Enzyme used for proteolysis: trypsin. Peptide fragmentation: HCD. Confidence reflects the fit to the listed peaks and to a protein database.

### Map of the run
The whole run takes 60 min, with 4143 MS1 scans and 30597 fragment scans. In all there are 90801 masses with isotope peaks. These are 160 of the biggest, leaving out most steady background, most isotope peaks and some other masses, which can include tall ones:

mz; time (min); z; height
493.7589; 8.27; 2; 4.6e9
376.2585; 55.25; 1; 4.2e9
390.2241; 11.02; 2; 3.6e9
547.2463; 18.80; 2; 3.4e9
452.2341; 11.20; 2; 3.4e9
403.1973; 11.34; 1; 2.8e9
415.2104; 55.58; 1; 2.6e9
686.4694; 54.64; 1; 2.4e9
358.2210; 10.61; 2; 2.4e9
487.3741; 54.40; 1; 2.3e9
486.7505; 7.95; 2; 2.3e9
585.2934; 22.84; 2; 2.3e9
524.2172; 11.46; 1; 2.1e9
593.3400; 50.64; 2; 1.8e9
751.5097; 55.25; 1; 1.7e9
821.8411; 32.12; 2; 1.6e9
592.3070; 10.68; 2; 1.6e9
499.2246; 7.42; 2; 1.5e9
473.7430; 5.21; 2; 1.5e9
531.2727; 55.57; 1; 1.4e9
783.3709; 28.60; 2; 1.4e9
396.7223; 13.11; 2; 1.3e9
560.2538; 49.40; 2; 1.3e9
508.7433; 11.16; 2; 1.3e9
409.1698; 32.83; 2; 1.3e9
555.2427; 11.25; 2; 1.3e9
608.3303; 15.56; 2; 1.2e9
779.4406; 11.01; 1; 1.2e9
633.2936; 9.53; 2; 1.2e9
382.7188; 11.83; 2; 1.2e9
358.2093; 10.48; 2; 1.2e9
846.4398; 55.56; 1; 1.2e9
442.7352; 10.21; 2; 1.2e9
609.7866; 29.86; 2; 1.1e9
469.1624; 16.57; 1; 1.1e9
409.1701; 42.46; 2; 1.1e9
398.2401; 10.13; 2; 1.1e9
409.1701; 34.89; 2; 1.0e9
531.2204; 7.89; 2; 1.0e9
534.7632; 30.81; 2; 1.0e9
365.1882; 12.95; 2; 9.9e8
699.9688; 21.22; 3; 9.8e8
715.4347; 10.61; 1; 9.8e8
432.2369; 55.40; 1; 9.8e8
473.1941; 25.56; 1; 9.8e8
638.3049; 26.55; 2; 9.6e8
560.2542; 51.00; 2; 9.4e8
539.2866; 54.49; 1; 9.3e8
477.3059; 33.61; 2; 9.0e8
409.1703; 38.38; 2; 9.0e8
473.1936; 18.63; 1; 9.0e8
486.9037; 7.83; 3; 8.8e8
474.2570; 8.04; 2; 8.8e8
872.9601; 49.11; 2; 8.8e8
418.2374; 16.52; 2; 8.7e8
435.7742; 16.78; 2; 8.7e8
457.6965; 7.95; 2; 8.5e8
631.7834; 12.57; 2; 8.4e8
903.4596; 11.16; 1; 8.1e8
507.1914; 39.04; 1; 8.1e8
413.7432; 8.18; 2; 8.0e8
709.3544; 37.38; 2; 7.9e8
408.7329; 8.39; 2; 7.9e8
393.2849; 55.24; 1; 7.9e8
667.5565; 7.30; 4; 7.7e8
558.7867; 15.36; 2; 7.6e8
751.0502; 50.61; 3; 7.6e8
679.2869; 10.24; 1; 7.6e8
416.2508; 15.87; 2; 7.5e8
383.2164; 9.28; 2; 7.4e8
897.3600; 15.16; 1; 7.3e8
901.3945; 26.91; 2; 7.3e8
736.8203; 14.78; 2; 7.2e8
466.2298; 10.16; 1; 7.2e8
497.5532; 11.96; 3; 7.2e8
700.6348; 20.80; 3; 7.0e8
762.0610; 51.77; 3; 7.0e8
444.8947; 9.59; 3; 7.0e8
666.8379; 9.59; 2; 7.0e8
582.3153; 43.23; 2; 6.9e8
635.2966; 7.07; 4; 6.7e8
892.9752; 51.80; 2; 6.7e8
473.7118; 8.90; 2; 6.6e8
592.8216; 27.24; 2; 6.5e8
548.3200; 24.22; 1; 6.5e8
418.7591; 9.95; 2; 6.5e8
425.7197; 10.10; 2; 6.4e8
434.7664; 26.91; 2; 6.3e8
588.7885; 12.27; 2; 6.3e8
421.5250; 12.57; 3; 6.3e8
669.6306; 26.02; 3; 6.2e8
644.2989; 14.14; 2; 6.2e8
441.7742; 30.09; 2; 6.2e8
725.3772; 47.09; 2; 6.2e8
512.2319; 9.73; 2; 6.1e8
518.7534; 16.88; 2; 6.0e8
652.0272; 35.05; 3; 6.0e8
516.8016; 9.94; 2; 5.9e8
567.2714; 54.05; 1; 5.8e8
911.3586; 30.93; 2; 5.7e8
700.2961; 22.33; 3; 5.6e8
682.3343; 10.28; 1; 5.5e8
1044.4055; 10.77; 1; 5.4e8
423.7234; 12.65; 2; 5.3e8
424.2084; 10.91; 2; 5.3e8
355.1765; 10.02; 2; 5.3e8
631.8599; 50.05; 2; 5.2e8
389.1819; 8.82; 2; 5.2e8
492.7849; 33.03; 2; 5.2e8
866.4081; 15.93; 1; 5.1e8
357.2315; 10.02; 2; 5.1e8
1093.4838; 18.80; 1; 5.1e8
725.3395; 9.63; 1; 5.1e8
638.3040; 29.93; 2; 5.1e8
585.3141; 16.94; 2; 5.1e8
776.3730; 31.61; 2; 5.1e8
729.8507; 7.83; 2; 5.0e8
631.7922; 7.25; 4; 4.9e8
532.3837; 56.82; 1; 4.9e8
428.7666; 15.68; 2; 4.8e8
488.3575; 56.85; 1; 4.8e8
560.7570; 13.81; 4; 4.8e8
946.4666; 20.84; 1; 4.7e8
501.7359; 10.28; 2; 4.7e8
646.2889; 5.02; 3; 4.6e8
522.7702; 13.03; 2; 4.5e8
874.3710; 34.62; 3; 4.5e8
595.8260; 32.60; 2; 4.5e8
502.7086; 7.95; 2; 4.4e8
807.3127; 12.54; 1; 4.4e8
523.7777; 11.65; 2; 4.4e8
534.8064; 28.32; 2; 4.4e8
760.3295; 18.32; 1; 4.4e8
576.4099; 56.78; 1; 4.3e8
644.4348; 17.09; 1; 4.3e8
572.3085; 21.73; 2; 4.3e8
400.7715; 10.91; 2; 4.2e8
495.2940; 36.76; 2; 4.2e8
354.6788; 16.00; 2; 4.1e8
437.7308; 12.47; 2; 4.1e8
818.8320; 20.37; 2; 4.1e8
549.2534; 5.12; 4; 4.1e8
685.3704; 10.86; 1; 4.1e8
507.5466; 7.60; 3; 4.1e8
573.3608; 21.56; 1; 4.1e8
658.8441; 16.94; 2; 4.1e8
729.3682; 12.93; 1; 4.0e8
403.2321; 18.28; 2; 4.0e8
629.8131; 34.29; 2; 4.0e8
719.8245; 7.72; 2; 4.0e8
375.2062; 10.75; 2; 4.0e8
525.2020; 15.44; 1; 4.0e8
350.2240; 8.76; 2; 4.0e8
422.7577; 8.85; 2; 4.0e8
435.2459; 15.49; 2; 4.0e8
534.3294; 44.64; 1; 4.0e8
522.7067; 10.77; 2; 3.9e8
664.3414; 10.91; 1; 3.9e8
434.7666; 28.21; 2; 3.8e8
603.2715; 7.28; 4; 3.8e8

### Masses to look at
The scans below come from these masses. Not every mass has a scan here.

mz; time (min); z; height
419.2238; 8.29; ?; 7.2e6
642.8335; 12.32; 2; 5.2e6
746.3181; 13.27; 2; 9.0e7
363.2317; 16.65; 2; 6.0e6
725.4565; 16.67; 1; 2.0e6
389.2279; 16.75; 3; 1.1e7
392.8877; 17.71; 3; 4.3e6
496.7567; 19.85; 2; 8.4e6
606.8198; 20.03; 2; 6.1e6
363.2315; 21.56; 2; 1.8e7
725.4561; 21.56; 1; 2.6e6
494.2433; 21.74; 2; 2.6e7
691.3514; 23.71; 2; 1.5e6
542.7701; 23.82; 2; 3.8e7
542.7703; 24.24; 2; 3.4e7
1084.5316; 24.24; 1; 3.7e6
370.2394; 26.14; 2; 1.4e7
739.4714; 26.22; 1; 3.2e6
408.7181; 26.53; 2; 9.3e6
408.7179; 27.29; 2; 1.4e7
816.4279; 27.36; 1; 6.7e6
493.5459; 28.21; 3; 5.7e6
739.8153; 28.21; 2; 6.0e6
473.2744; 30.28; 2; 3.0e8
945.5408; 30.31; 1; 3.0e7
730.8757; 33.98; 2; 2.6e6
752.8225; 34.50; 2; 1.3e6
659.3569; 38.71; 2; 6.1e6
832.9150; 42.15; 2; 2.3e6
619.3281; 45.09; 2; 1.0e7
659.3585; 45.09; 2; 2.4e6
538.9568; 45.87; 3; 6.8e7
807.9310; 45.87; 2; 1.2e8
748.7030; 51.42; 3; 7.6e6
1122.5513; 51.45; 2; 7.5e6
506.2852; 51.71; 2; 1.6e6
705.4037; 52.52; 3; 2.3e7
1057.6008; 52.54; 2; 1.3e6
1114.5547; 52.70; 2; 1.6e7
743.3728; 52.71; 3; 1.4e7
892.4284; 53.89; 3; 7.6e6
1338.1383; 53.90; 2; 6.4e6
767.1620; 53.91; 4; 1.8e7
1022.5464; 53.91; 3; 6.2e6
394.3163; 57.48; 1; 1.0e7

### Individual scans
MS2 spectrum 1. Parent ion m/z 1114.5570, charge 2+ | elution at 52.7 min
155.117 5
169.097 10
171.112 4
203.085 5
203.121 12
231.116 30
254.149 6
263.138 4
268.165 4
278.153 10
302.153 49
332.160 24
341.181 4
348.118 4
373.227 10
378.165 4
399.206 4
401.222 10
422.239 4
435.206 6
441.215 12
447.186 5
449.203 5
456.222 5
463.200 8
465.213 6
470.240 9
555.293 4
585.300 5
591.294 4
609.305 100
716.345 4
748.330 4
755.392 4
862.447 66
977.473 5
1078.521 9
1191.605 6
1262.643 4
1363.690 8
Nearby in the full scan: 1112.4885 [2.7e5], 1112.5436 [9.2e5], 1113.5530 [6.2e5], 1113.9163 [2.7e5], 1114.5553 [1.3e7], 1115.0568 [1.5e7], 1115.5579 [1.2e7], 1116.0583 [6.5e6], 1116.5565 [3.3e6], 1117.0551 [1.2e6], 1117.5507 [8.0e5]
Proposed sequence: VMAVYDSVTAITDPGVPAYMK - very strong, 99%
Fragment assignments:
- y5, 609.305
- y8, 862.447
- b3, 302.153
- b2, 231.116
- int(PAY), 332.160
- y3, 441.215
- a2, 203.121
- b4, 401.222
- a4, 373.227
- y2, 278.153
- int(PA), 169.097
- y10, 1078.521
- y13, 1363.690
- int(PAYM), 463.200
- y11, 1191.605
- int(MAVY), 465.213
- int(PGV), 254.149
- int(PGVPAY), 585.300
- int(MA), 203.085
- y9, 977.473
- int(AVYD), 449.203
- int(AV), 171.112
- y12, 1262.643
- int(VYD), 378.165
- int(VPA), 268.165
- b7-H2O, 748.330
- int(PGVPA), 422.239
- int(VY), 263.138

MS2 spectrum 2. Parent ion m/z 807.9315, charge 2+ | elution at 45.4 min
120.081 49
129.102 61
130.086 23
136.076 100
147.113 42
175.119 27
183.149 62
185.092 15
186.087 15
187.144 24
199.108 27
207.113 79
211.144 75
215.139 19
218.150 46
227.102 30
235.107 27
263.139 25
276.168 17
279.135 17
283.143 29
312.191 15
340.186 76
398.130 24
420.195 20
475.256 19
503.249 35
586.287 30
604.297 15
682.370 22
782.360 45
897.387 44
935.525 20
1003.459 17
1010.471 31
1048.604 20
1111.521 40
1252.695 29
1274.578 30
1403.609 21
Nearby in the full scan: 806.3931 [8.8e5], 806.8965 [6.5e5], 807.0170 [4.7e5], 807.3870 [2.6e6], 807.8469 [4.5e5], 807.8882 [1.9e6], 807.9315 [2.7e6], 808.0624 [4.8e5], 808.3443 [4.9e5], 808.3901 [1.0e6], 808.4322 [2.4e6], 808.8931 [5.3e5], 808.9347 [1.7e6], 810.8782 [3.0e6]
Proposed sequence: AYQGFLEFKDVVAK - very strong, 99%
Fragment assignments:
- imm. Y, 136.076
- a2, 207.113
- y1-H2O, 129.102
- imm. F, 120.081
- y2, 218.150
- y1, 147.113
- y11, 1252.695
- b2, 235.107
- y1-NH3, 130.086
- y12-NH3++, 682.370
- y9, 1048.604
- y8, 935.525

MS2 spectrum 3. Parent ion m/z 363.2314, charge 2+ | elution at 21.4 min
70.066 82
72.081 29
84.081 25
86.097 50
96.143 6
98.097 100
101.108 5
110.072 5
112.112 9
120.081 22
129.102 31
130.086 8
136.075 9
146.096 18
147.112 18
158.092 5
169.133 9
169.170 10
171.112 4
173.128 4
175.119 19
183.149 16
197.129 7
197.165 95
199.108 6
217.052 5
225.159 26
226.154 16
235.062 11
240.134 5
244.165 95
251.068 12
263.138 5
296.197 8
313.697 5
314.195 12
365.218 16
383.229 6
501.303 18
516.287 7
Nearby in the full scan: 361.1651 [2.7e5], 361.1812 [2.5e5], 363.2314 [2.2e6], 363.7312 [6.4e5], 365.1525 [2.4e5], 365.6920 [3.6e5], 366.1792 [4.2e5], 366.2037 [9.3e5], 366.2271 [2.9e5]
Proposed sequence: (+26)-VVASVPK - strong, 85%
Fragment assignments:
- a1, 98.097
- y2, 244.165
- a2, 197.165
- imm. P, 70.066
- y1-H2O, 129.102
- imm. V, 72.081
- b2, 225.159
- imm. K-NH3, 84.081
- y1, 147.112
- y5, 501.303
- b4-H2O, 365.218
- y2-H2O, 226.154
- int(VP-CO), 169.133
- b3, 296.197
- y1-NH3, 130.086
- int(VP), 197.129
- b4, 383.229
- imm. K, 101.108
- int(VA), 171.112

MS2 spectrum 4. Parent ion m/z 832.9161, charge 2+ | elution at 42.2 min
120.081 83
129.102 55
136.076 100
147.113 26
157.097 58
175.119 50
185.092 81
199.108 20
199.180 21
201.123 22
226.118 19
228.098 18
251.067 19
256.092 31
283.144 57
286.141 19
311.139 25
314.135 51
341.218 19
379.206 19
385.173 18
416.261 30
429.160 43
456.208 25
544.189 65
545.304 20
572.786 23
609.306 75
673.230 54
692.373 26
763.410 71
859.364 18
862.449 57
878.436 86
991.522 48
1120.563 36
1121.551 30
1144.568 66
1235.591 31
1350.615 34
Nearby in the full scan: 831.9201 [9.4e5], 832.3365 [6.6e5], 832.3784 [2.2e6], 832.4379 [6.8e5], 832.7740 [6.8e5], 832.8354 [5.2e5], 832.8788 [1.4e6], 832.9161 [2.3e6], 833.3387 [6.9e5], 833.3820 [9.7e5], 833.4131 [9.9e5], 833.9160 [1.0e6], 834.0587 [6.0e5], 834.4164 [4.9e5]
Proposed sequence: DSVTAITDPGVPAYMK - weak, 60%
Fragment assignments:
- imm. Y, 136.076
- y5, 609.306
- y8, 862.449
- y1-H2O, 129.102
- y1, 147.113
- b5-H2O, 456.208
- b4-H2O, 385.173

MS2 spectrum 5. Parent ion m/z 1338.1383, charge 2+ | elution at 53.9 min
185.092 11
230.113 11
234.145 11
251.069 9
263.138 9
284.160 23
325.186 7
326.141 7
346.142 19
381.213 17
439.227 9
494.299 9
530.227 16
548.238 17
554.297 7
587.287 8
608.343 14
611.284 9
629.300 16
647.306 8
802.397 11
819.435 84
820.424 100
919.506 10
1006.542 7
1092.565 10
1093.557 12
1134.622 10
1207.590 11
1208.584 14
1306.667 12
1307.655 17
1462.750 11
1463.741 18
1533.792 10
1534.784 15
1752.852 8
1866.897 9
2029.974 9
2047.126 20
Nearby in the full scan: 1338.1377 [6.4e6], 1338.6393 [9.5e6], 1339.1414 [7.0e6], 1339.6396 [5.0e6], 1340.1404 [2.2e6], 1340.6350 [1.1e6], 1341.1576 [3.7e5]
Proposed sequence: TTVMDVYNSMAGVVDSSVPNNLFSK - very strong, 99%
Fragment assignments:
- y7, 819.435
- b3-H2O, 284.160
- int(VMD), 346.142
- y14 M+1, 1463.741
- y3, 381.213
- b5, 548.238
- b6-H2O, 629.300
- b5-H2O, 530.227
- y15 M+1, 1534.784
- y5, 608.343
- y11 M+1, 1208.584
- y12, 1306.667
- y14, 1462.750
- y11, 1207.590
- b2-H2O, 185.092
- y2, 234.145
- y15, 1533.792
- y10, 1092.565
- y4, 494.299
- int(PNNL), 439.227
- int(VY), 263.138
- b6, 647.306

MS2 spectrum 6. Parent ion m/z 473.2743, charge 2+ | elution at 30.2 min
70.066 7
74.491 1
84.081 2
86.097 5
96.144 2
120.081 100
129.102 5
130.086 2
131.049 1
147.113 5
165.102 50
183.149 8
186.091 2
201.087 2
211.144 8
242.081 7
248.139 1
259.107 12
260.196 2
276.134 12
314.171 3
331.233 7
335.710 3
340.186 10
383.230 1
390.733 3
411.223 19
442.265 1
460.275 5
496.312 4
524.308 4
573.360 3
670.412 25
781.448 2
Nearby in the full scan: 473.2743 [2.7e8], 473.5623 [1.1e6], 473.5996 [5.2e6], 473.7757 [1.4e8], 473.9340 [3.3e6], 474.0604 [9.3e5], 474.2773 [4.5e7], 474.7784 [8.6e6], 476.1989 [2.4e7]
Proposed sequence: FQPLEALK - very strong, 99%
Fragment assignments:
- imm. F, 120.081
- y6, 670.412
- int(PLEA), 411.223
- b2, 276.134
- b2-NH3, 259.107
- int(PLE), 340.186
- int(PL), 211.144
- int(PL-CO), 183.149
- imm. P, 70.066
- y3, 331.233
- imm. L/I, 86.097
- y1, 147.113
- y4, 460.275
- y1-H2O, 129.102
- int(PLEAL), 524.308
- y6++, 335.710
- int(LEA), 314.171
- y7-H2O++, 390.733
- y5, 573.360
- y1-NH3, 130.086
- y2, 260.196
- imm. K-NH3, 84.081
- y7-NH3, 781.448
- int(EA), 201.087
- y4-H2O, 442.265
- a2, 248.139

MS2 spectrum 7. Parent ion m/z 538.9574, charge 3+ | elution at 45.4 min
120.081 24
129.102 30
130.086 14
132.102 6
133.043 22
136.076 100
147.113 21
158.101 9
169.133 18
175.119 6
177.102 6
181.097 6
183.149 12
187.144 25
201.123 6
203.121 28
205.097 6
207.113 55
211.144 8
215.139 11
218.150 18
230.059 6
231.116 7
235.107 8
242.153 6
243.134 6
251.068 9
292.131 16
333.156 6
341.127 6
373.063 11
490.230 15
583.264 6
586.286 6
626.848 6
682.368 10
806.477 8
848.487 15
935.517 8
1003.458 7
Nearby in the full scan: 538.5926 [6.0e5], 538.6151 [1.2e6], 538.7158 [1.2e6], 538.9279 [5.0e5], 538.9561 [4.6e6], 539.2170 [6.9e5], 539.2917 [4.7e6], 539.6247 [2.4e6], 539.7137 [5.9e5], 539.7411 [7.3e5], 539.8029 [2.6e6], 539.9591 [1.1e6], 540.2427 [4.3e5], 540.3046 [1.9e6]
Same neutral mass as scan 2, at another charge and at about the same time. Shared peaks include scan 2's b2, y1, y2 and y8.
Proposed sequence: AYQGFLEFKDVVAK - strong, 90%
Fragment assignments:
- imm. Y, 136.076
- a2, 207.113
- y1-H2O, 129.102
- imm. F, 120.081
- y1, 147.113
- y2, 218.150
- y1-NH3, 130.086
- int(LE-CO), 215.139
- y12-NH3++, 682.368
- y7, 806.477
- y8, 935.517
- b2, 235.107
- int(GF-CO), 177.102
- int(LE), 243.134
- y2-NH3, 201.123
- int(GF), 205.097
- int(QGF), 333.156
- y11++, 626.848

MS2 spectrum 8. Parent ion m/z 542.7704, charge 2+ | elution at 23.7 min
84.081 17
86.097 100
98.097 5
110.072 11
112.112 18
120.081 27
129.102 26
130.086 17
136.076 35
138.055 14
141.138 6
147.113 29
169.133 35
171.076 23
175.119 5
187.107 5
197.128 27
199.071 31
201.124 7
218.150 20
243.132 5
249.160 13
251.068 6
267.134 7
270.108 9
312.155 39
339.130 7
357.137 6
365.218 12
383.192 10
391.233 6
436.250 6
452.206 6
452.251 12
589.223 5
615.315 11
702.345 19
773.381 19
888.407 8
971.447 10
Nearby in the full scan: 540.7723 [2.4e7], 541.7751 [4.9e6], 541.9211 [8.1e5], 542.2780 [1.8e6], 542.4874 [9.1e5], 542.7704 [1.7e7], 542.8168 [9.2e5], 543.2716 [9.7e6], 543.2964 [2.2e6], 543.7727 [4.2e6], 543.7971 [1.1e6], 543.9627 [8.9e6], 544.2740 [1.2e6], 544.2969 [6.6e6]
Proposed sequence: (+26)-LGDASYSFAK - moderate, 80%
Fragment assignments:
- imm. L/I, 86.097
- b3, 312.155
- a2, 169.133
- imm. Y, 136.076
- y1, 147.113
- imm. F, 120.081
- b2, 197.128
- y1-H2O, 129.102
- y2, 218.150
- y7, 773.381
- y6, 702.345
- a1, 112.112
- y1-NH3, 130.086
- imm. K-NH3, 84.081
- y4, 452.251
- y3, 365.218
- y5, 615.315
- b4, 383.192
- y8, 888.407
- y2-NH3, 201.124

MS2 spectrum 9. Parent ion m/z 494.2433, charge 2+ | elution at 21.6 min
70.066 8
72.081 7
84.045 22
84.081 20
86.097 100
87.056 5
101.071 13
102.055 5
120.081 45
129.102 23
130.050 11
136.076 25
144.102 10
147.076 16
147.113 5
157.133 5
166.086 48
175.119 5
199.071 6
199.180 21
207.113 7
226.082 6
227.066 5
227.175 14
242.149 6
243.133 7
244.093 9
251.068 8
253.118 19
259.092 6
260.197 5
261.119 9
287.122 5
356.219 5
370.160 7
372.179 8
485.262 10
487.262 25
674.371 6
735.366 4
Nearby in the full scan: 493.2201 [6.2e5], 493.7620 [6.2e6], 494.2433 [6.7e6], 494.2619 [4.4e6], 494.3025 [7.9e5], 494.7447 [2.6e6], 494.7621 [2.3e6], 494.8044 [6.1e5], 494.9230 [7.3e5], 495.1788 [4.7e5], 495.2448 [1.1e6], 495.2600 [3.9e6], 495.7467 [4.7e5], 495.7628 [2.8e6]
Proposed sequence: KLGDASYSF - weak, 50%
Fragment assignments:
- imm. L/I, 86.097
- y1, 166.086
- imm. F, 120.081
- imm. Y, 136.076
- imm. K-NH3, 84.081
- y2, 253.118
- b5, 485.262
- int(GDA), 244.093
- b7, 735.366

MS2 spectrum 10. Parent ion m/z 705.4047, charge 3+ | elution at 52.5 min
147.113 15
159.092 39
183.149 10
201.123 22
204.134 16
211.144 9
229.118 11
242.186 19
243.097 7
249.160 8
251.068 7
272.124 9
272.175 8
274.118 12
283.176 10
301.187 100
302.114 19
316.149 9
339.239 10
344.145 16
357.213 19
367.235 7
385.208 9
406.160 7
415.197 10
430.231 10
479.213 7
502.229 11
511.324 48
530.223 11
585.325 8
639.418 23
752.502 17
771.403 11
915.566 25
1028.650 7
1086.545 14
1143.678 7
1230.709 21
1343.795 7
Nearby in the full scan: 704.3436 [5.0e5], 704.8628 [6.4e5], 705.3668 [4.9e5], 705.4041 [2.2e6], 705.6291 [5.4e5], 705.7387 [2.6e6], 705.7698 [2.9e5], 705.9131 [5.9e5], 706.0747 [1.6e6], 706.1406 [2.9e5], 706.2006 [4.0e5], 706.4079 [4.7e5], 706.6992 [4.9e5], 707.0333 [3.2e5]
Proposed sequence: IKDIDWLSDIYLKPLPGK - weak, 50%; alternatively LKDIDWLSDIYLKPLPGK - weak, 50%
These differ only by I and L, which have the same mass.
Fragment assignments (top candidate):
- y3, 301.187
- y5, 511.324
- imm. W, 159.092
- y8, 915.566
- y6, 639.418
- int(LS), 201.123
- y11, 1230.709
- b2, 242.186
- int(DW), 302.114
- b3, 357.213
- y7, 752.502
- int(DID), 344.145
- y2, 204.134
- y1, 147.113
- b9, 1086.545
- int(DW-CO), 274.118
- int(DI), 229.118
- int(DIDW), 530.223
- int(DWLS), 502.229
- b6, 771.403
- int(LKP), 339.239
- int(IDW), 415.197
- int(PL-CO), 183.149
- y3-H2O, 283.176
- int(LSD), 316.149
- int(PL), 211.144
- b5, 585.325
- int(SDIY), 479.213
- y10, 1143.678
- y9, 1028.650
- y12, 1343.795

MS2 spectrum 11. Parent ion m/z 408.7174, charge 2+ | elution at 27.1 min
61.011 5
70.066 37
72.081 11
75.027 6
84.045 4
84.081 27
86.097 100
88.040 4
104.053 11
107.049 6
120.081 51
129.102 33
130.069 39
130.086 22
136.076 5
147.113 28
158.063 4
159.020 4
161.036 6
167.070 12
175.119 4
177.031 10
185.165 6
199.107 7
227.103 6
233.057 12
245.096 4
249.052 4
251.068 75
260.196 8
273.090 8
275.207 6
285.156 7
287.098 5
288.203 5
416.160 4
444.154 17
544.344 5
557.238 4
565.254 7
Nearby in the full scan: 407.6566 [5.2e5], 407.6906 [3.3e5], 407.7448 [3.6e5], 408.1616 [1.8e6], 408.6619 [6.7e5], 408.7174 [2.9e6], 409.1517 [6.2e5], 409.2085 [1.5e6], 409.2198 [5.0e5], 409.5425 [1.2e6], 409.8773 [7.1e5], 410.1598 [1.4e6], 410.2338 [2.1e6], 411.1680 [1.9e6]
Proposed sequence: (+26)-MDGNLLK - strong, 90%
Fragment assignments:
- imm. L/I, 86.097
- a1, 130.069
- y1-H2O, 129.102
- y1, 147.113
- imm. K-NH3, 84.081
- y1-NH3, 130.086
- b4, 444.154
- imm. M, 104.053
- y2, 260.196
- b2, 273.090
- int(GNL), 285.156
- int(DGN), 287.098
- y5, 544.344
- b5, 557.238
- b1, 158.063
- a4, 416.160
- imm. D, 88.040
- a2, 245.096

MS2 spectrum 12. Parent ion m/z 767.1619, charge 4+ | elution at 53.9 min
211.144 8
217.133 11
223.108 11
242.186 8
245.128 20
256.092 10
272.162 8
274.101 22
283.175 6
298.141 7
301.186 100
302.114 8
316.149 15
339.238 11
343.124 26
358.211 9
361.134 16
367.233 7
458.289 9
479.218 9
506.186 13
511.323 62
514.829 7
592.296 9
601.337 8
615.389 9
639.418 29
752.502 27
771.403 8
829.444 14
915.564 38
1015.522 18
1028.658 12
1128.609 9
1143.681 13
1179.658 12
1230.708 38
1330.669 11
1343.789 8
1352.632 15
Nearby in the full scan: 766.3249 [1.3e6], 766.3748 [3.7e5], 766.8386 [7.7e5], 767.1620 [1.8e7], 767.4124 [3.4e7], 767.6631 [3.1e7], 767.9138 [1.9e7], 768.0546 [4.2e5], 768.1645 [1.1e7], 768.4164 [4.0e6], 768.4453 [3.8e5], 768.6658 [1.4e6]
Proposed sequence: ALSDASYPFIKDIDWLSDIYLKPLPGK - strong, 90%
Fragment assignments:
- y3, 301.186
- y5, 511.323
- y8, 915.564
- y11, 1230.708
- y6, 639.418
- y7, 752.502
- int(SDA), 274.101
- int(PF), 245.128
- int(SDAS), 361.134
- int(LSD), 316.149
- y10, 1143.681
- y9, 1028.658
- y20++, 1179.658
- int(LKP), 339.238
- int(PF-CO), 217.133
- int(SDA-H2O), 256.092
- int(PFI), 358.211
- y8++, 458.289
- int(DW), 302.114
- int(IK), 242.186
- y12, 1343.789
- int(PL), 211.144
- int(PFIKD), 601.337
- b3, 272.162
- y9++, 514.829
- int(LSD-H2O), 298.141
- y3-H2O, 283.175

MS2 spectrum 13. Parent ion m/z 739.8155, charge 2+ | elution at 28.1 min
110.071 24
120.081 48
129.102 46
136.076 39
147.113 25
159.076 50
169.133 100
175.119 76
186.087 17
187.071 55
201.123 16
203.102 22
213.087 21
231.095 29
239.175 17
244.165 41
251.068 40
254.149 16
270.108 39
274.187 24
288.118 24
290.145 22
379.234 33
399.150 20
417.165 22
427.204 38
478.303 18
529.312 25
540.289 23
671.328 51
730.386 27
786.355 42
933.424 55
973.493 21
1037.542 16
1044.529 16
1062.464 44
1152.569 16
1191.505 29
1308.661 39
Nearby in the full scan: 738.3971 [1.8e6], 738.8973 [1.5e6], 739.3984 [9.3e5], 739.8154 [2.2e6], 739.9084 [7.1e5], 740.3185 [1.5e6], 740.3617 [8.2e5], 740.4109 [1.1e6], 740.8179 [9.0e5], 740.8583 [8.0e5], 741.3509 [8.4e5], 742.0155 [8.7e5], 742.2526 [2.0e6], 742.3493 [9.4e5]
Proposed sequence: DATEEFDMLHDR - very strong, 99%
Fragment assignments:
- y1, 175.119
- b2, 187.071
- y7, 933.424
- y5, 671.328
- a2, 159.076
- imm. F, 120.081
- y8, 1062.464
- y6, 786.355
- b3-H2O, 270.108
- y3, 427.204
- int(TE), 231.095
- y9, 1191.505
- b3, 288.118
- imm. H, 110.071
- y4, 540.289
- y2, 290.145
- int(TE-CO), 203.102
- b4, 417.165
- int(TE-H2O), 213.087
- b4-H2O, 399.150

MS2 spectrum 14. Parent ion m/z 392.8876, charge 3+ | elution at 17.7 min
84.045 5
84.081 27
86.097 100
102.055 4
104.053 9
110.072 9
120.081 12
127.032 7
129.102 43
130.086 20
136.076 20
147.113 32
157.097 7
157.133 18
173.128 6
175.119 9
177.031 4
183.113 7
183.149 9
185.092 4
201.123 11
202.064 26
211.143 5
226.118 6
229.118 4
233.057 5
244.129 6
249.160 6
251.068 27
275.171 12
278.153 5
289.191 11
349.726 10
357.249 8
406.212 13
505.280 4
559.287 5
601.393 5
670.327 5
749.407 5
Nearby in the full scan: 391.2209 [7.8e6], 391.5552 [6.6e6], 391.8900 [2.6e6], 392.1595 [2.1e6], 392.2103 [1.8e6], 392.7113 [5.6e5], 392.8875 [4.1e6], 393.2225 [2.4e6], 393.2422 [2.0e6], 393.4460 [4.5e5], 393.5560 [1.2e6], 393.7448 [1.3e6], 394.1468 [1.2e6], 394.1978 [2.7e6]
Proposed sequence: AIDKMIVMGAK - very strong, 99%
Fragment assignments:
- imm. L/I, 86.097
- y1-H2O, 129.102
- y1, 147.113
- imm. K-NH3, 84.081
- y1-NH3, 130.086
- a2, 157.133
- y4, 406.212
- y3, 275.171
- y2-NH3, 201.123
- imm. M, 104.053
- int(DK), 244.129
- b5, 559.287
- y7, 749.407
- int(ID), 229.118
- y5, 505.280

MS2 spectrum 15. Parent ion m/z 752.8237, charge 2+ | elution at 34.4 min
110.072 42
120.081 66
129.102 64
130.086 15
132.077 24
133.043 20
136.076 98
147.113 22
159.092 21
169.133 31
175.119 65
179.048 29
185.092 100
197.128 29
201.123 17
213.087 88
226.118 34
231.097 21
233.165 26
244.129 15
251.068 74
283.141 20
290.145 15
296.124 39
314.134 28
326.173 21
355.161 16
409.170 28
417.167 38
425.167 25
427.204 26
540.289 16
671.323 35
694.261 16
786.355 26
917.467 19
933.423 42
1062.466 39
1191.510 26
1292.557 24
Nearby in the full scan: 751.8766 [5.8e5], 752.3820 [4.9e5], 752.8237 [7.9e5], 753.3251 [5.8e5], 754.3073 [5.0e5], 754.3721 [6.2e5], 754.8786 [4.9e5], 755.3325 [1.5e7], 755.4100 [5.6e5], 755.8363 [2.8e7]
Relative to scan 13, this peptide measures about 26.02 Da heavier. The peaks in common include that scan's y2, y3, y4, y5, y6, y7, y8 and y9. Moved by the same mass: scan 13's b2 to 213.087, b3 to 314.134.
Proposed sequence: (+26)-DATEEFDMLHDR - strong, 85%
Fragment assignments:
- a2, 185.092
- b2, 213.087
- imm. F, 120.081
- y1, 175.119
- y7, 933.423
- imm. H, 110.072
- y8, 1062.466
- b3-H2O, 296.124
- y5, 671.323
- b3, 314.134
- y9, 1191.510
- y3, 427.204
- y6, 786.355
- b4-H2O, 425.167
- y10, 1292.557
- int(TE), 231.097
- y4, 540.289
- y2, 290.145

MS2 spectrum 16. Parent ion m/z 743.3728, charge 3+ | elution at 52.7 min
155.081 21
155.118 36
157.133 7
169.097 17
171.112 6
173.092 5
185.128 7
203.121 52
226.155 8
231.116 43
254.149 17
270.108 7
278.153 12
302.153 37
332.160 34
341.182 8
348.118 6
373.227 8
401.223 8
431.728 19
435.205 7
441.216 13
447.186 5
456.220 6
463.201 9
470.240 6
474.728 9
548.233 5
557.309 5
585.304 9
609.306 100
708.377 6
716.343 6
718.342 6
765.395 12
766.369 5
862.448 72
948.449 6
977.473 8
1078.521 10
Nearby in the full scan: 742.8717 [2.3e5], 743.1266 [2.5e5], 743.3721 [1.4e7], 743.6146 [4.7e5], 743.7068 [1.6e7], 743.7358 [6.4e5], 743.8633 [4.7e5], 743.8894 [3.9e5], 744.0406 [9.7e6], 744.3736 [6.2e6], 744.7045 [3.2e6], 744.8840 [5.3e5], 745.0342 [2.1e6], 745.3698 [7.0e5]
The same neutral mass as scan 1, at another charge and at about the same time. Shared peaks include scan 1's b3, b4, y2, y3, y5, y8, y9 and y10.
Proposed sequence: VMAVYDSVTAITDPGVPAYMK - very strong, 99%
Fragment assignments:
- y5, 609.306
- y8, 862.448
- a2, 203.121
- b2, 231.116
- b3, 302.153
- int(PAY), 332.160
- int(PG), 155.081
- y8++, 431.728
- int(PA), 169.097
- int(PGV), 254.149
- y3, 441.216
- y2, 278.153
- y7, 765.395
- y10, 1078.521
- int(PAYM), 463.201
- int(PGVPAY), 585.304
- a4, 373.227
- b4, 401.223
- y9, 977.473
- int(AI-CO), 157.133
- int(AI), 185.128
- int(DPG), 270.108
- y6, 708.377
- b9-H2O, 948.449
- int(AV), 171.112
- int(TA), 173.092

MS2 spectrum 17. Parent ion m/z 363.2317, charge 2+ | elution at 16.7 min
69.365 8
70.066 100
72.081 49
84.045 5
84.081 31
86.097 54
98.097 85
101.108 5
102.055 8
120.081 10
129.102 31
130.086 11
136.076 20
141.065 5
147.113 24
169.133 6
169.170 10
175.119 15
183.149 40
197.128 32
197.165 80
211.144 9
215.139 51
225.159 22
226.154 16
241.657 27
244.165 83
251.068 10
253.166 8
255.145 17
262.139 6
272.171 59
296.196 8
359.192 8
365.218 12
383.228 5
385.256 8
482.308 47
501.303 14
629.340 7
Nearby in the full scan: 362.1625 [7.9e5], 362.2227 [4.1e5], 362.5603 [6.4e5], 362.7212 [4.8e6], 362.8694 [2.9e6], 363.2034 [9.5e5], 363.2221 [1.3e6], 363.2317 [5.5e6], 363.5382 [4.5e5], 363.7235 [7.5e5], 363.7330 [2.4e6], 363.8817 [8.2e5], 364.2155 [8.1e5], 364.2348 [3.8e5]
The same precursor as scan 3, but 5 min earlier. Shared peaks include that scan's b2, b3, b4, y1, y2 and y5.
Proposed sequence: (+26)-VVASVPK - strong, 85%
Fragment assignments:
- imm. P, 70.066
- a1, 98.097
- y2, 244.165
- a2, 197.165
- imm. V, 72.081
- int(VP), 197.128
- y1-H2O, 129.102
- imm. K-NH3, 84.081
- y1, 147.113
- b2, 225.159
- y2-H2O, 226.154
- y5, 501.303
- b4-H2O, 365.218
- y1-NH3, 130.086
- b3, 296.196
- int(VP-CO), 169.133
- b4, 383.228
- imm. K, 101.108

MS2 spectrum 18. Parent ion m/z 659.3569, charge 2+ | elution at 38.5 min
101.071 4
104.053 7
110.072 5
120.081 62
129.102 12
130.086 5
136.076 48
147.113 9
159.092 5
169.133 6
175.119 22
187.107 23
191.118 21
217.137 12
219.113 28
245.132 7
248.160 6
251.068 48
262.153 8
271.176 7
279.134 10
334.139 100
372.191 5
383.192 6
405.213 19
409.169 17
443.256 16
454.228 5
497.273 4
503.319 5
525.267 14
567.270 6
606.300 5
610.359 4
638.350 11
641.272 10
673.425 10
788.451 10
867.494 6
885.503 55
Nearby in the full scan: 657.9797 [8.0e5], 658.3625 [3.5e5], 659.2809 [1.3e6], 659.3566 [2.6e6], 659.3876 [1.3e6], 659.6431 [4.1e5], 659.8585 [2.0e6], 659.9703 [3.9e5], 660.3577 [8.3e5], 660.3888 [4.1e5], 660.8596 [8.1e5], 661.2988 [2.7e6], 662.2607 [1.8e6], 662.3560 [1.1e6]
Proposed sequence: FADVPN(deam)GLAAITK - very strong, 99%
Fragment assignments:
- b3, 334.139
- imm. F, 120.081
- y9, 885.503
- b2, 219.113
- a2, 191.118
- y9++, 443.256
- int(PN(deam)GLAA), 525.267
- y1-H2O, 129.102
- y7, 673.425
- y8, 788.451
- y1, 147.113
- int(ADVP), 383.192
- y9-H2O, 867.494
- y2, 248.160
- y5, 503.319
- int(PN(deam)GLA), 454.228
- y1-NH3, 130.086

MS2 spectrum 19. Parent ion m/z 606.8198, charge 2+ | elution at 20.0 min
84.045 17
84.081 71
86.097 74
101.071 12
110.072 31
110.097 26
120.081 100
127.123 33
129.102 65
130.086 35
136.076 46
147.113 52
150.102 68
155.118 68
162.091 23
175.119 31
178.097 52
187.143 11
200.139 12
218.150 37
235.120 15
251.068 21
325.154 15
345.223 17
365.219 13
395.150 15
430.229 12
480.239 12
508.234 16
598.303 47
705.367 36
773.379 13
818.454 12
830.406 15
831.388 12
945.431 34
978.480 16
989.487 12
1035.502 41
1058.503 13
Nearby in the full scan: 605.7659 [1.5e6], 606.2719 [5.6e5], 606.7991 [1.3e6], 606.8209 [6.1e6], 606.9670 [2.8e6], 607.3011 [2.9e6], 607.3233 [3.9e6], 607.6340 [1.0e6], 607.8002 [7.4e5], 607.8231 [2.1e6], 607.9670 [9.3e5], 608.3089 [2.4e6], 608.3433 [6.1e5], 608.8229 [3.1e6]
Proposed sequence: (+26)-KLGDASYSFAK - strong, 90%
Fragment assignments:
- imm. F, 120.081
- imm. L/I, 86.097
- imm. K-NH3, 84.081
- b1, 155.118
- y1-H2O, 129.102
- y1, 147.113
- parent-NH3++, 598.303
- imm. Y, 136.076
- y2, 218.150
- y1-NH3, 130.086
- y9, 945.431
- a1, 127.123
- b8-H2O, 830.406
- y3, 365.219
- y7, 773.379
- b8-NH3, 831.388
- y2-H2O, 200.139

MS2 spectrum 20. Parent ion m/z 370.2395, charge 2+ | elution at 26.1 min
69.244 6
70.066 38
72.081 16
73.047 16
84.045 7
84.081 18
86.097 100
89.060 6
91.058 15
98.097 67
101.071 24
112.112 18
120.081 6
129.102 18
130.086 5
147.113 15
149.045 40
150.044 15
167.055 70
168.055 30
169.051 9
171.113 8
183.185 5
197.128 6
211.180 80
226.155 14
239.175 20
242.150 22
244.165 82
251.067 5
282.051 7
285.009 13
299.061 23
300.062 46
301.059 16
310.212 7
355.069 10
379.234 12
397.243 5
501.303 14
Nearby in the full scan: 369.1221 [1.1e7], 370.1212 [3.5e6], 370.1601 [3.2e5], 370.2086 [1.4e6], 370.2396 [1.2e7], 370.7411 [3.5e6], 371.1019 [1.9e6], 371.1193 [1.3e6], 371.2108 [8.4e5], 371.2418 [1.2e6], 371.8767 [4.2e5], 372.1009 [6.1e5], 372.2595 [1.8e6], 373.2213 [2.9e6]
Proposed sequence: (+26)-LVASVPK - strong, 90%
Fragment assignments:
- imm. L/I, 86.097
- y2, 244.165
- a2, 211.180
- imm. P, 70.066
- y5-H2O++, 242.150
- b2, 239.175
- y1-H2O, 129.102
- a1, 112.112
- imm. K-NH3, 84.081
- imm. V, 72.081
- y1, 147.113
- y5, 501.303
- y2-H2O, 226.155
- b4-H2O, 379.234
- int(VA), 171.113
- b3, 310.212
- int(VP), 197.128
- y1-NH3, 130.086
- b4, 397.243

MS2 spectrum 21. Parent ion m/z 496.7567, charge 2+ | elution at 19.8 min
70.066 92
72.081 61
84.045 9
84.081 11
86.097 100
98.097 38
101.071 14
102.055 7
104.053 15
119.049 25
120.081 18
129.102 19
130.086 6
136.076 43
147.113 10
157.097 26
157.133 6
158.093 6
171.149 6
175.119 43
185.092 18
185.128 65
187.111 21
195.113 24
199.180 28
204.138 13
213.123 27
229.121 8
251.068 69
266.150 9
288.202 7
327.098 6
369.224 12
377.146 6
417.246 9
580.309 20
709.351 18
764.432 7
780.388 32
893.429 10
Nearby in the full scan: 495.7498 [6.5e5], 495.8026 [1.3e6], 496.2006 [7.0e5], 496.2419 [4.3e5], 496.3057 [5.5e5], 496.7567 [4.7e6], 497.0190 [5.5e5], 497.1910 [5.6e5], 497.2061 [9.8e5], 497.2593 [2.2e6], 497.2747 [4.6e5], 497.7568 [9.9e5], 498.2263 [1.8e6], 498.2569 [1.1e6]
Proposed sequence: (+26)-VSAEYLER - moderate, 70%
Fragment assignments:
- imm. L/I, 86.097
- a2, 185.128
- imm. V, 72.081
- imm. Y, 136.076
- y1, 175.119
- a1, 98.097
- y6, 780.388
- b2, 213.123
- b2-H2O, 195.113
- y4, 580.309
- y5, 709.351
- imm. E-H2O, 84.045
- y3, 417.246
- b3-H2O, 266.150
- imm. E, 102.055
- y1-NH3, 158.093

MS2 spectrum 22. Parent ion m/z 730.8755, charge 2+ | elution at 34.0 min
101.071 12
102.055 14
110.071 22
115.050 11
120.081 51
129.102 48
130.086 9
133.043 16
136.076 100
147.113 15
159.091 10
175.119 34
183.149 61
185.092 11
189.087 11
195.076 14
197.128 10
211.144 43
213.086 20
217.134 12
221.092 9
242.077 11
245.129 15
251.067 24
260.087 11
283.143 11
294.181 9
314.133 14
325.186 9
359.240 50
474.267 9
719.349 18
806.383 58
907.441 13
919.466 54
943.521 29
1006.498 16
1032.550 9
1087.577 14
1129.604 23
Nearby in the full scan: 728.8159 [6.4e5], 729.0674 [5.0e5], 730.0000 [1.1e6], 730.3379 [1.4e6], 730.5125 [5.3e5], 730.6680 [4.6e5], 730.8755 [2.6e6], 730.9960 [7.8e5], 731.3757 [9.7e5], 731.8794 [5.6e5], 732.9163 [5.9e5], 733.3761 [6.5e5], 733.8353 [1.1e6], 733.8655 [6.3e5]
Proposed sequence: ETTPIISGGMN(deam)ALR - very strong, 99%
Fragment assignments:
- y8, 806.383
- y9, 919.466
- y3, 359.240
- y1, 175.119
- y11, 1129.604
- b2-H2O, 213.086
- y7, 719.349
- a1, 102.055
- b3-H2O, 314.133
- y4, 474.267
- y10, 1032.550

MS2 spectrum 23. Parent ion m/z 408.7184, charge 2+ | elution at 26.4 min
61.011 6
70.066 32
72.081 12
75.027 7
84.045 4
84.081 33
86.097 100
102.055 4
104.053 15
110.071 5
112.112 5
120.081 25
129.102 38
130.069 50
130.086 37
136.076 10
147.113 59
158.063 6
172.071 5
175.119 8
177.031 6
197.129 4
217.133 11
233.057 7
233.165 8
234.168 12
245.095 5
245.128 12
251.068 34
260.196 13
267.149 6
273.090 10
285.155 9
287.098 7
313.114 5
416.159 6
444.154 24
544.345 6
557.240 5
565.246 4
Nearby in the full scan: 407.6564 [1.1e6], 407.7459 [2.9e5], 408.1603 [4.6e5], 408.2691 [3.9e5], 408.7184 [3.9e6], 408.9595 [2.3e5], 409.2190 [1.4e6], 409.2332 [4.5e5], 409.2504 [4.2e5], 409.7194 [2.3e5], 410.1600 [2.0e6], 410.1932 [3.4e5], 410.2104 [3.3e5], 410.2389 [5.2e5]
The same precursor as scan 11. Shared peaks include scan 11's b1, b2, b4, b5, y1, y2 and y5.
Proposed sequence: (+26)-MDGNLLK - strong, 90%
Fragment assignments:
- imm. L/I, 86.097
- y1, 147.113
- a1, 130.069
- y1-H2O, 129.102
- y1-NH3, 130.086
- imm. K-NH3, 84.081
- b4, 444.154
- imm. M, 104.053
- y2, 260.196
- b2, 273.090
- int(GNL), 285.155
- int(DGN), 287.098
- y5, 544.345
- a4, 416.159
- b1, 158.063
- a2, 245.095
- b5, 557.240
- int(GN), 172.071

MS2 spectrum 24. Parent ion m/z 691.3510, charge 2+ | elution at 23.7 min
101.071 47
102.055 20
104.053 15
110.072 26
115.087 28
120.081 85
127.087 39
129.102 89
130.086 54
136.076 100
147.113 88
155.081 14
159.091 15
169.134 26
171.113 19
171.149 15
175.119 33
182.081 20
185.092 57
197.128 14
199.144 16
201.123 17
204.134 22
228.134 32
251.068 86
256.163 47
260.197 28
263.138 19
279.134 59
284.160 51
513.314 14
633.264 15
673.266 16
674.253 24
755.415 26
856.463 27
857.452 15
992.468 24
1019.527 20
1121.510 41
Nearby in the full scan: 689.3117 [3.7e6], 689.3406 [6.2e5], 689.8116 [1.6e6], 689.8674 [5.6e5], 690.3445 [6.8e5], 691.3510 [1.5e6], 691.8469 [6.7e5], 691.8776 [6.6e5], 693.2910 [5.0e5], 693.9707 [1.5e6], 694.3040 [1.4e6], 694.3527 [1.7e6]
Proposed sequence: FSQYTGANPLAGR - strong, 90%
Fragment assignments:
- imm. Y, 136.076
- imm. F, 120.081
- imm. Q, 101.071
- y1, 175.119
- y9, 856.463
- y8, 755.415
- y10, 1019.527
- y5, 513.314

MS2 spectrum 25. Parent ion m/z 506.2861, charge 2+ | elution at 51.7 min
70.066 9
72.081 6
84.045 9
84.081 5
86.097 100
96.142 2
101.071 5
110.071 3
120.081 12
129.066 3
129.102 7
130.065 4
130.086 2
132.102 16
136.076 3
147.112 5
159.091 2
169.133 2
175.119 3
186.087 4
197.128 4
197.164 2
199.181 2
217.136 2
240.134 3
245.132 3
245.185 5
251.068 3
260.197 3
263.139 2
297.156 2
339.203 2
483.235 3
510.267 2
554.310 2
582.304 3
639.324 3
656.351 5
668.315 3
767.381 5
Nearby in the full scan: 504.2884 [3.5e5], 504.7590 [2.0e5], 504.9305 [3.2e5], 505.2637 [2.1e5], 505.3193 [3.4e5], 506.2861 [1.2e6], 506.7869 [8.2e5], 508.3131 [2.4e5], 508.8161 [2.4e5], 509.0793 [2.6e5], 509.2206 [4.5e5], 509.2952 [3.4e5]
Proposed sequence: VPAAGWGQIL - very strong, 99%
Fragment assignments:
- imm. L/I, 86.097
- y1, 132.102
- imm. Q-NH3, 84.045
- imm. P, 70.066
- imm. V, 72.081
- b8, 767.381
- imm. Q, 101.071
- y2, 245.185
- int(GQ), 186.087
- b2, 197.128
- int(PAAGW), 483.235
- int(PAA), 240.134
- b6, 582.304
- b7, 639.324
- int(AG), 129.066
- a6, 554.310
- imm. W, 159.091
- a2, 169.133
- int(PAAG), 297.156
- b4, 339.203

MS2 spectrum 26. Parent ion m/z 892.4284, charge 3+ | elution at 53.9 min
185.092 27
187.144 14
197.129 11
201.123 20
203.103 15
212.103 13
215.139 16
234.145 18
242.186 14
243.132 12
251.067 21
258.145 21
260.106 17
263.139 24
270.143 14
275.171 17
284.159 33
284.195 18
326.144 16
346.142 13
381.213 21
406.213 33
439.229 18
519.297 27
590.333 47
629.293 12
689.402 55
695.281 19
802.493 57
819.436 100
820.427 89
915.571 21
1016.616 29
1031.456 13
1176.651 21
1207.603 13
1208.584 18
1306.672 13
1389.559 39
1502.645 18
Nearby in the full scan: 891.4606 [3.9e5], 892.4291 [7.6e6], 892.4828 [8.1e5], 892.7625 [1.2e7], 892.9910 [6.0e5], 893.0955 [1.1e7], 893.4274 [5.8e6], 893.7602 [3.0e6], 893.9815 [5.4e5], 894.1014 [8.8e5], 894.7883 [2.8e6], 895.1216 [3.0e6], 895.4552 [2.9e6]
The same neutral mass as scan 5, at another charge and at about the same time. The peaks in common include scan 5's y2, y3, y7, y11 and y12.
Proposed sequence: TTVMDVYNSMAGVVDSSVPNNLFSK - strong, 90%
Fragment assignments:
- y7, 819.436
- y5-H2O, 590.333
- b3-H2O, 284.159
- b2-H2O, 185.092
- y3, 381.213
- y2, 234.145
- int(PNNL), 439.229
- int(MAG), 260.106
- int(PNN), 326.144
- b2, 203.103
- y11, 1207.603
- y12, 1306.672
- int(VMD), 346.142
- b6-H2O, 629.293

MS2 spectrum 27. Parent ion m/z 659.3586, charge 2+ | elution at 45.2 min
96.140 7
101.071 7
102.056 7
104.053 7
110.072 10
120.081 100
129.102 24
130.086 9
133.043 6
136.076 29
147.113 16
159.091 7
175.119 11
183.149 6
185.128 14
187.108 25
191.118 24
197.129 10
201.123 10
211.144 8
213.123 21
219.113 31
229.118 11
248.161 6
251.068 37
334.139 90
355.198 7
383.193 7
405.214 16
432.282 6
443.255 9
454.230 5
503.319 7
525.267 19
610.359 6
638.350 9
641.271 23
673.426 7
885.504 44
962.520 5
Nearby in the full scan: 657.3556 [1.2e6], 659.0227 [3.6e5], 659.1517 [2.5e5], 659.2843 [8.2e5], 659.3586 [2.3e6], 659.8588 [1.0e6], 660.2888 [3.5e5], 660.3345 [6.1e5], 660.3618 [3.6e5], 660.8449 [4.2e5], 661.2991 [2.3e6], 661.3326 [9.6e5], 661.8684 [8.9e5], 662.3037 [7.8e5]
The same precursor as scan 18, but 7 min later. Recurring here: that scan's b2, b3, y1, y2, y5, y7, y9 and y9++.
Proposed sequence: FADVPN(deam)GLAAITK - very strong, 98%
Fragment assignments:
- imm. F, 120.081
- b3, 334.139
- y9, 885.504
- b2, 219.113
- y1-H2O, 129.102
- a2, 191.118
- int(PN(deam)GLAA), 525.267
- y1, 147.113
- int(LA), 185.128
- int(VP), 197.129
- y1-NH3, 130.086
- y9++, 443.255
- y7, 673.426
- y5, 503.319
- int(ADVP), 383.193
- y4, 432.282
- y2, 248.161
- int(PN(deam)GLA), 454.230

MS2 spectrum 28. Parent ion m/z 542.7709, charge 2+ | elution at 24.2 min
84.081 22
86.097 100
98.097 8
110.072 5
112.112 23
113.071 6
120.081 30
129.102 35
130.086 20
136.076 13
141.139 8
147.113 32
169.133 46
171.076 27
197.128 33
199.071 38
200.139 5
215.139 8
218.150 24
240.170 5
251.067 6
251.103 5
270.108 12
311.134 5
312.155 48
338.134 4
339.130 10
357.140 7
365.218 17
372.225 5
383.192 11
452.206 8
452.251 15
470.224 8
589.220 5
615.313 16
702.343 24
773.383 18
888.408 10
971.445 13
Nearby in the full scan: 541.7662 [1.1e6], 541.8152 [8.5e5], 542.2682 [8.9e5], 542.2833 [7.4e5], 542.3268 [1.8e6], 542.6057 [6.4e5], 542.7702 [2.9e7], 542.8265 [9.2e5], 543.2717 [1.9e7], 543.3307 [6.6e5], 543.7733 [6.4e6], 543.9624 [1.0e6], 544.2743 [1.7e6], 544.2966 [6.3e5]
Compared with scan 19, the neutral mass is about 128.10 Da lighter. Shared peaks include scan 19's y1, y2, y3 and y7.
Proposed sequence: (+26)-LGDASYSFAK - strong, 85%
Fragment assignments:
- imm. L/I, 86.097
- b3, 312.155
- a2, 169.133
- y1-H2O, 129.102
- b2, 197.128
- y1, 147.113
- imm. F, 120.081
- y2, 218.150
- y6, 702.343
- a1, 112.112
- imm. K-NH3, 84.081
- y1-NH3, 130.086
- y7, 773.383
- y3, 365.218
- y5, 615.313
- y4, 452.251
- imm. Y, 136.076
- b4, 383.192
- y8, 888.408
- b5, 470.224
- int(SY), 251.103
- y2-H2O, 200.139
- int(SYS), 338.134

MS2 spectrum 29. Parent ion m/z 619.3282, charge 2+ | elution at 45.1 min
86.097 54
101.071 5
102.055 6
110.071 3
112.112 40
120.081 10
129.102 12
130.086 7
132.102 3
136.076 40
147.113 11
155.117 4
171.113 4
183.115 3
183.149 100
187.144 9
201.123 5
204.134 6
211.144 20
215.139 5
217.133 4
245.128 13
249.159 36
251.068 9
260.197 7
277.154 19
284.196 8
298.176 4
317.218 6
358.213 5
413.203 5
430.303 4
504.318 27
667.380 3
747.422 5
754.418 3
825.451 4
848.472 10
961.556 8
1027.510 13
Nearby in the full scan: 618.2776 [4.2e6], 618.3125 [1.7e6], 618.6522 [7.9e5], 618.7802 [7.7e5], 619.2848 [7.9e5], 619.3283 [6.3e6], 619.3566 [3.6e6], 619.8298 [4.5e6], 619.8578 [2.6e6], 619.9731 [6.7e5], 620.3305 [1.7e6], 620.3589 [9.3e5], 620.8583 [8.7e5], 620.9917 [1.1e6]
Proposed sequence: (+26)-ALSDASYPFIK - strong, 85%
Fragment assignments:
- a2, 183.149
- imm. L/I, 86.097
- imm. Y, 136.076
- y4, 504.318
- b2, 211.144
- int(PF), 245.128
- y9, 1027.510
- y1-H2O, 129.102
- y1, 147.113
- imm. F, 120.081
- y2, 260.197
- y1-NH3, 130.086
- b4, 413.203
- int(LS), 201.123
- int(PFI), 358.213
- int(PF-CO), 217.133
- y7, 825.451
- b3, 298.176
- y5, 667.380
- y6, 754.418

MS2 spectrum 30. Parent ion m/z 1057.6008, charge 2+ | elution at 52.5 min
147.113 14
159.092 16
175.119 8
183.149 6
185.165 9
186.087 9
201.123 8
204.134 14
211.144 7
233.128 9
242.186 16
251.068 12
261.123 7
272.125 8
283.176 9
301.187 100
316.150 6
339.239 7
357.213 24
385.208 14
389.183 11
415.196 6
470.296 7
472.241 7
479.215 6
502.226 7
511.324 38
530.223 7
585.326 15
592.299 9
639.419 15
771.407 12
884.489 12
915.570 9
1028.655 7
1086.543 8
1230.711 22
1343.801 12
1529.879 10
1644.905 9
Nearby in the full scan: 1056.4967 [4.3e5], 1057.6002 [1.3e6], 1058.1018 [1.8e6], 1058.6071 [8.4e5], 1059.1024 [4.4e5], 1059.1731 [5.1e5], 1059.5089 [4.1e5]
Proposed sequence: IKDIDWLSDIYLKPLPGK - weak, 50%; alternatively LKDIDWLSDIYLKPLPGK - weak, 50%
These differ only by I and L, which have the same mass.
Fragment assignments (top candidate):
- y3, 301.187
- y5, 511.324
- b3, 357.213
- y11, 1230.711
- b2, 242.186
- imm. W, 159.092
- b5, 585.326
- y6, 639.419
- y2, 204.134
- y1, 147.113
- b7, 884.489
- y12, 1343.801
- b6, 771.407
- y13, 1529.879
- y14, 1644.905
- y8, 915.570
- y3-H2O, 283.176
- int(LS), 201.123
- b9, 1086.543
- int(LKP), 339.239
- int(KDID), 472.241
- int(DWLS), 502.226
- y9, 1028.655
- int(DIDW), 530.223
- b4, 470.296
- int(PL), 211.144
- int(LSD), 316.150
- int(IDW), 415.196
- int(SDIY), 479.215
- int(PL-CO), 183.149

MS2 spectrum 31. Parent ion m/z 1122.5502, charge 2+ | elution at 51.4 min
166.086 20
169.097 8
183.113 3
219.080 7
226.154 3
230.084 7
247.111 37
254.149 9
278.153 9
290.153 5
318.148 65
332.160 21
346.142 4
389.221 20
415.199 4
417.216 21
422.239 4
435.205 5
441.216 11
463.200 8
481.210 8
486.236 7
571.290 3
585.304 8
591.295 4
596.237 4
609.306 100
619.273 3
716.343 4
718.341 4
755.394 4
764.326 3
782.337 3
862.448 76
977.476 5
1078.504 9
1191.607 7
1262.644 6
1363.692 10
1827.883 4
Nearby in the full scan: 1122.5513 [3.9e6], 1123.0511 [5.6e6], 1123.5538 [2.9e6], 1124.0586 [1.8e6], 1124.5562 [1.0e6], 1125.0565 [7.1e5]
Relative to scan 1, this peptide measures about 15.99 Da heavier. Shared peaks include scan 1's y2, y3, y5, y8, y9, y11, y12 and y13. Moved by the same mass: scan 1's b3 to 318.148, b4 to 417.216.
Proposed sequence: VM(ox)AVYDSVTAITDPGVPAYMK - very strong, 99%
Fragment assignments:
- y5, 609.306
- y8, 862.448
- b3, 318.148
- b2, 247.111
- b4, 417.216
- int(PAY), 332.160
- a4, 389.221
- y3, 441.216
- y13, 1363.692
- b3-CH4SO, 254.149
- y2, 278.153
- int(M(ox)AVY), 481.210
- int(PAYM), 463.200
- int(PGVPAY), 585.304
- int(PA), 169.097
- y11, 1191.607
- int(M(ox)A), 219.080
- y12, 1262.644
- y9, 977.476
- a3, 290.153
- b7-CH4SO, 718.341
- int(PGVPA), 422.239
- y17, 1827.883
- b7, 782.337
- b2-CH4SO, 183.113
- b7-H2O, 764.326

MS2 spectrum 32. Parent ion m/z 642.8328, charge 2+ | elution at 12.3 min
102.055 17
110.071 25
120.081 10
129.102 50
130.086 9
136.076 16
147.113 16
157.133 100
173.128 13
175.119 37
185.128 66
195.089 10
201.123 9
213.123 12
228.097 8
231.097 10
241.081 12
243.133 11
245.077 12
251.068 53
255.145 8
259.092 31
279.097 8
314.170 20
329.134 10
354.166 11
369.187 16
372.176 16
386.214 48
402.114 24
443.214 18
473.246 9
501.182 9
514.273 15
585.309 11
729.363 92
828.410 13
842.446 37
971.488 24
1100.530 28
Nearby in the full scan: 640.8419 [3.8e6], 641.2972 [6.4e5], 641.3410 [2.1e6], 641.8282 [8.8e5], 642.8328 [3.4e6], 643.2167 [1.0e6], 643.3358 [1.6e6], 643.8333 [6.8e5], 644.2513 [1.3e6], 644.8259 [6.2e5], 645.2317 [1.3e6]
Proposed sequence: AIEELSGAQPNR - very strong, 99%
Fragment assignments:
- a2, 157.133
- y7, 729.363
- b2, 185.128
- y3, 386.214
- y1, 175.119
- y8, 842.446
- int(EE), 259.092
- y10, 1100.530
- y9, 971.488
- b3, 314.170
- b4, 443.214
- imm. E, 102.055
- y3-NH3, 369.187
- int(IEE), 372.176
- y4, 514.273
- int(LS-CO), 173.128
- int(EE-H2O), 241.081
- y5, 585.309
- int(IEE-H2O), 354.166
- int(IE), 243.133
- int(EE-CO), 231.097
- int(LS), 201.123

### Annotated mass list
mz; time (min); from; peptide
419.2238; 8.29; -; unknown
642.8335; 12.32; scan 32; AIEELSGAQPNR
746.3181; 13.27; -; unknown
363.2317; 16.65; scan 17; (+26)-VVASVPK
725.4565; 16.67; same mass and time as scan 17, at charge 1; (+26)-VVASVPK
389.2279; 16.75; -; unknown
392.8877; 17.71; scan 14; AIDKMIVMGAK
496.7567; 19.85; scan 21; (+26)-VSAEYLER (uncertain)
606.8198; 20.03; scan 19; (+26)-KLGDASYSFAK
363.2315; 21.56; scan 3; (+26)-VVASVPK
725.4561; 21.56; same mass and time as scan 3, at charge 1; (+26)-VVASVPK
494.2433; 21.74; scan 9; KLGDASYSF (uncertain)
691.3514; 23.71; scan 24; FSQYTGANPLAGR
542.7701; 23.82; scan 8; (+26)-LGDASYSFAK (uncertain)
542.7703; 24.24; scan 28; (+26)-LGDASYSFAK
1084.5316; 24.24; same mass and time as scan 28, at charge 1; (+26)-LGDASYSFAK
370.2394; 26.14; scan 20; (+26)-LVASVPK
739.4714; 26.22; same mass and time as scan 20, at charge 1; (+26)-LVASVPK
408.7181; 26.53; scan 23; (+26)-MDGNLLK
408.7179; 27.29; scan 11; (+26)-MDGNLLK
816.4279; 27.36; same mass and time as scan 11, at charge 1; (+26)-MDGNLLK
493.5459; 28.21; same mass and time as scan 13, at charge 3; DATEEFDMLHDR
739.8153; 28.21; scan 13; DATEEFDMLHDR
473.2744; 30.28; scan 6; FQPLEALK
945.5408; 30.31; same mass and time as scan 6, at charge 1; FQPLEALK
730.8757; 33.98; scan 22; ETTPIISGGMN(deam)ALR
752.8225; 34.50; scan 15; (+26)-DATEEFDMLHDR
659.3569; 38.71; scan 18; FADVPN(deam)GLAAITK
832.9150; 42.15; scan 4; DSVTAITDPGVPAYMK (uncertain)
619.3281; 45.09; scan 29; (+26)-ALSDASYPFIK
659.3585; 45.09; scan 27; FADVPN(deam)GLAAITK
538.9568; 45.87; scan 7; AYQGFLEFKDVVAK
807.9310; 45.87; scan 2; AYQGFLEFKDVVAK
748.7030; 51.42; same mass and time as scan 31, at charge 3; VM(ox)AVYDSVTAITDPGVPAYMK
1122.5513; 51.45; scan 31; VM(ox)AVYDSVTAITDPGVPAYMK
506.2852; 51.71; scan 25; VPAAGWGQIL
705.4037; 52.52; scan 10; IKDIDWLSDIYLKPLPGK (I or L uncertain)
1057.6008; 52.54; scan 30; IKDIDWLSDIYLKPLPGK (I or L uncertain)
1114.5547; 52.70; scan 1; VMAVYDSVTAITDPGVPAYMK
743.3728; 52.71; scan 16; VMAVYDSVTAITDPGVPAYMK
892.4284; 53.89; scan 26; TTVMDVYNSMAGVVDSSVPNNLFSK
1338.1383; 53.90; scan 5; TTVMDVYNSMAGVVDSSVPNNLFSK
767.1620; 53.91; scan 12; ALSDASYPFIKDIDWLSDIYLKPLPGK
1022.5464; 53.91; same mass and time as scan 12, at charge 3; ALSDASYPFIKDIDWLSDIYLKPLPGK
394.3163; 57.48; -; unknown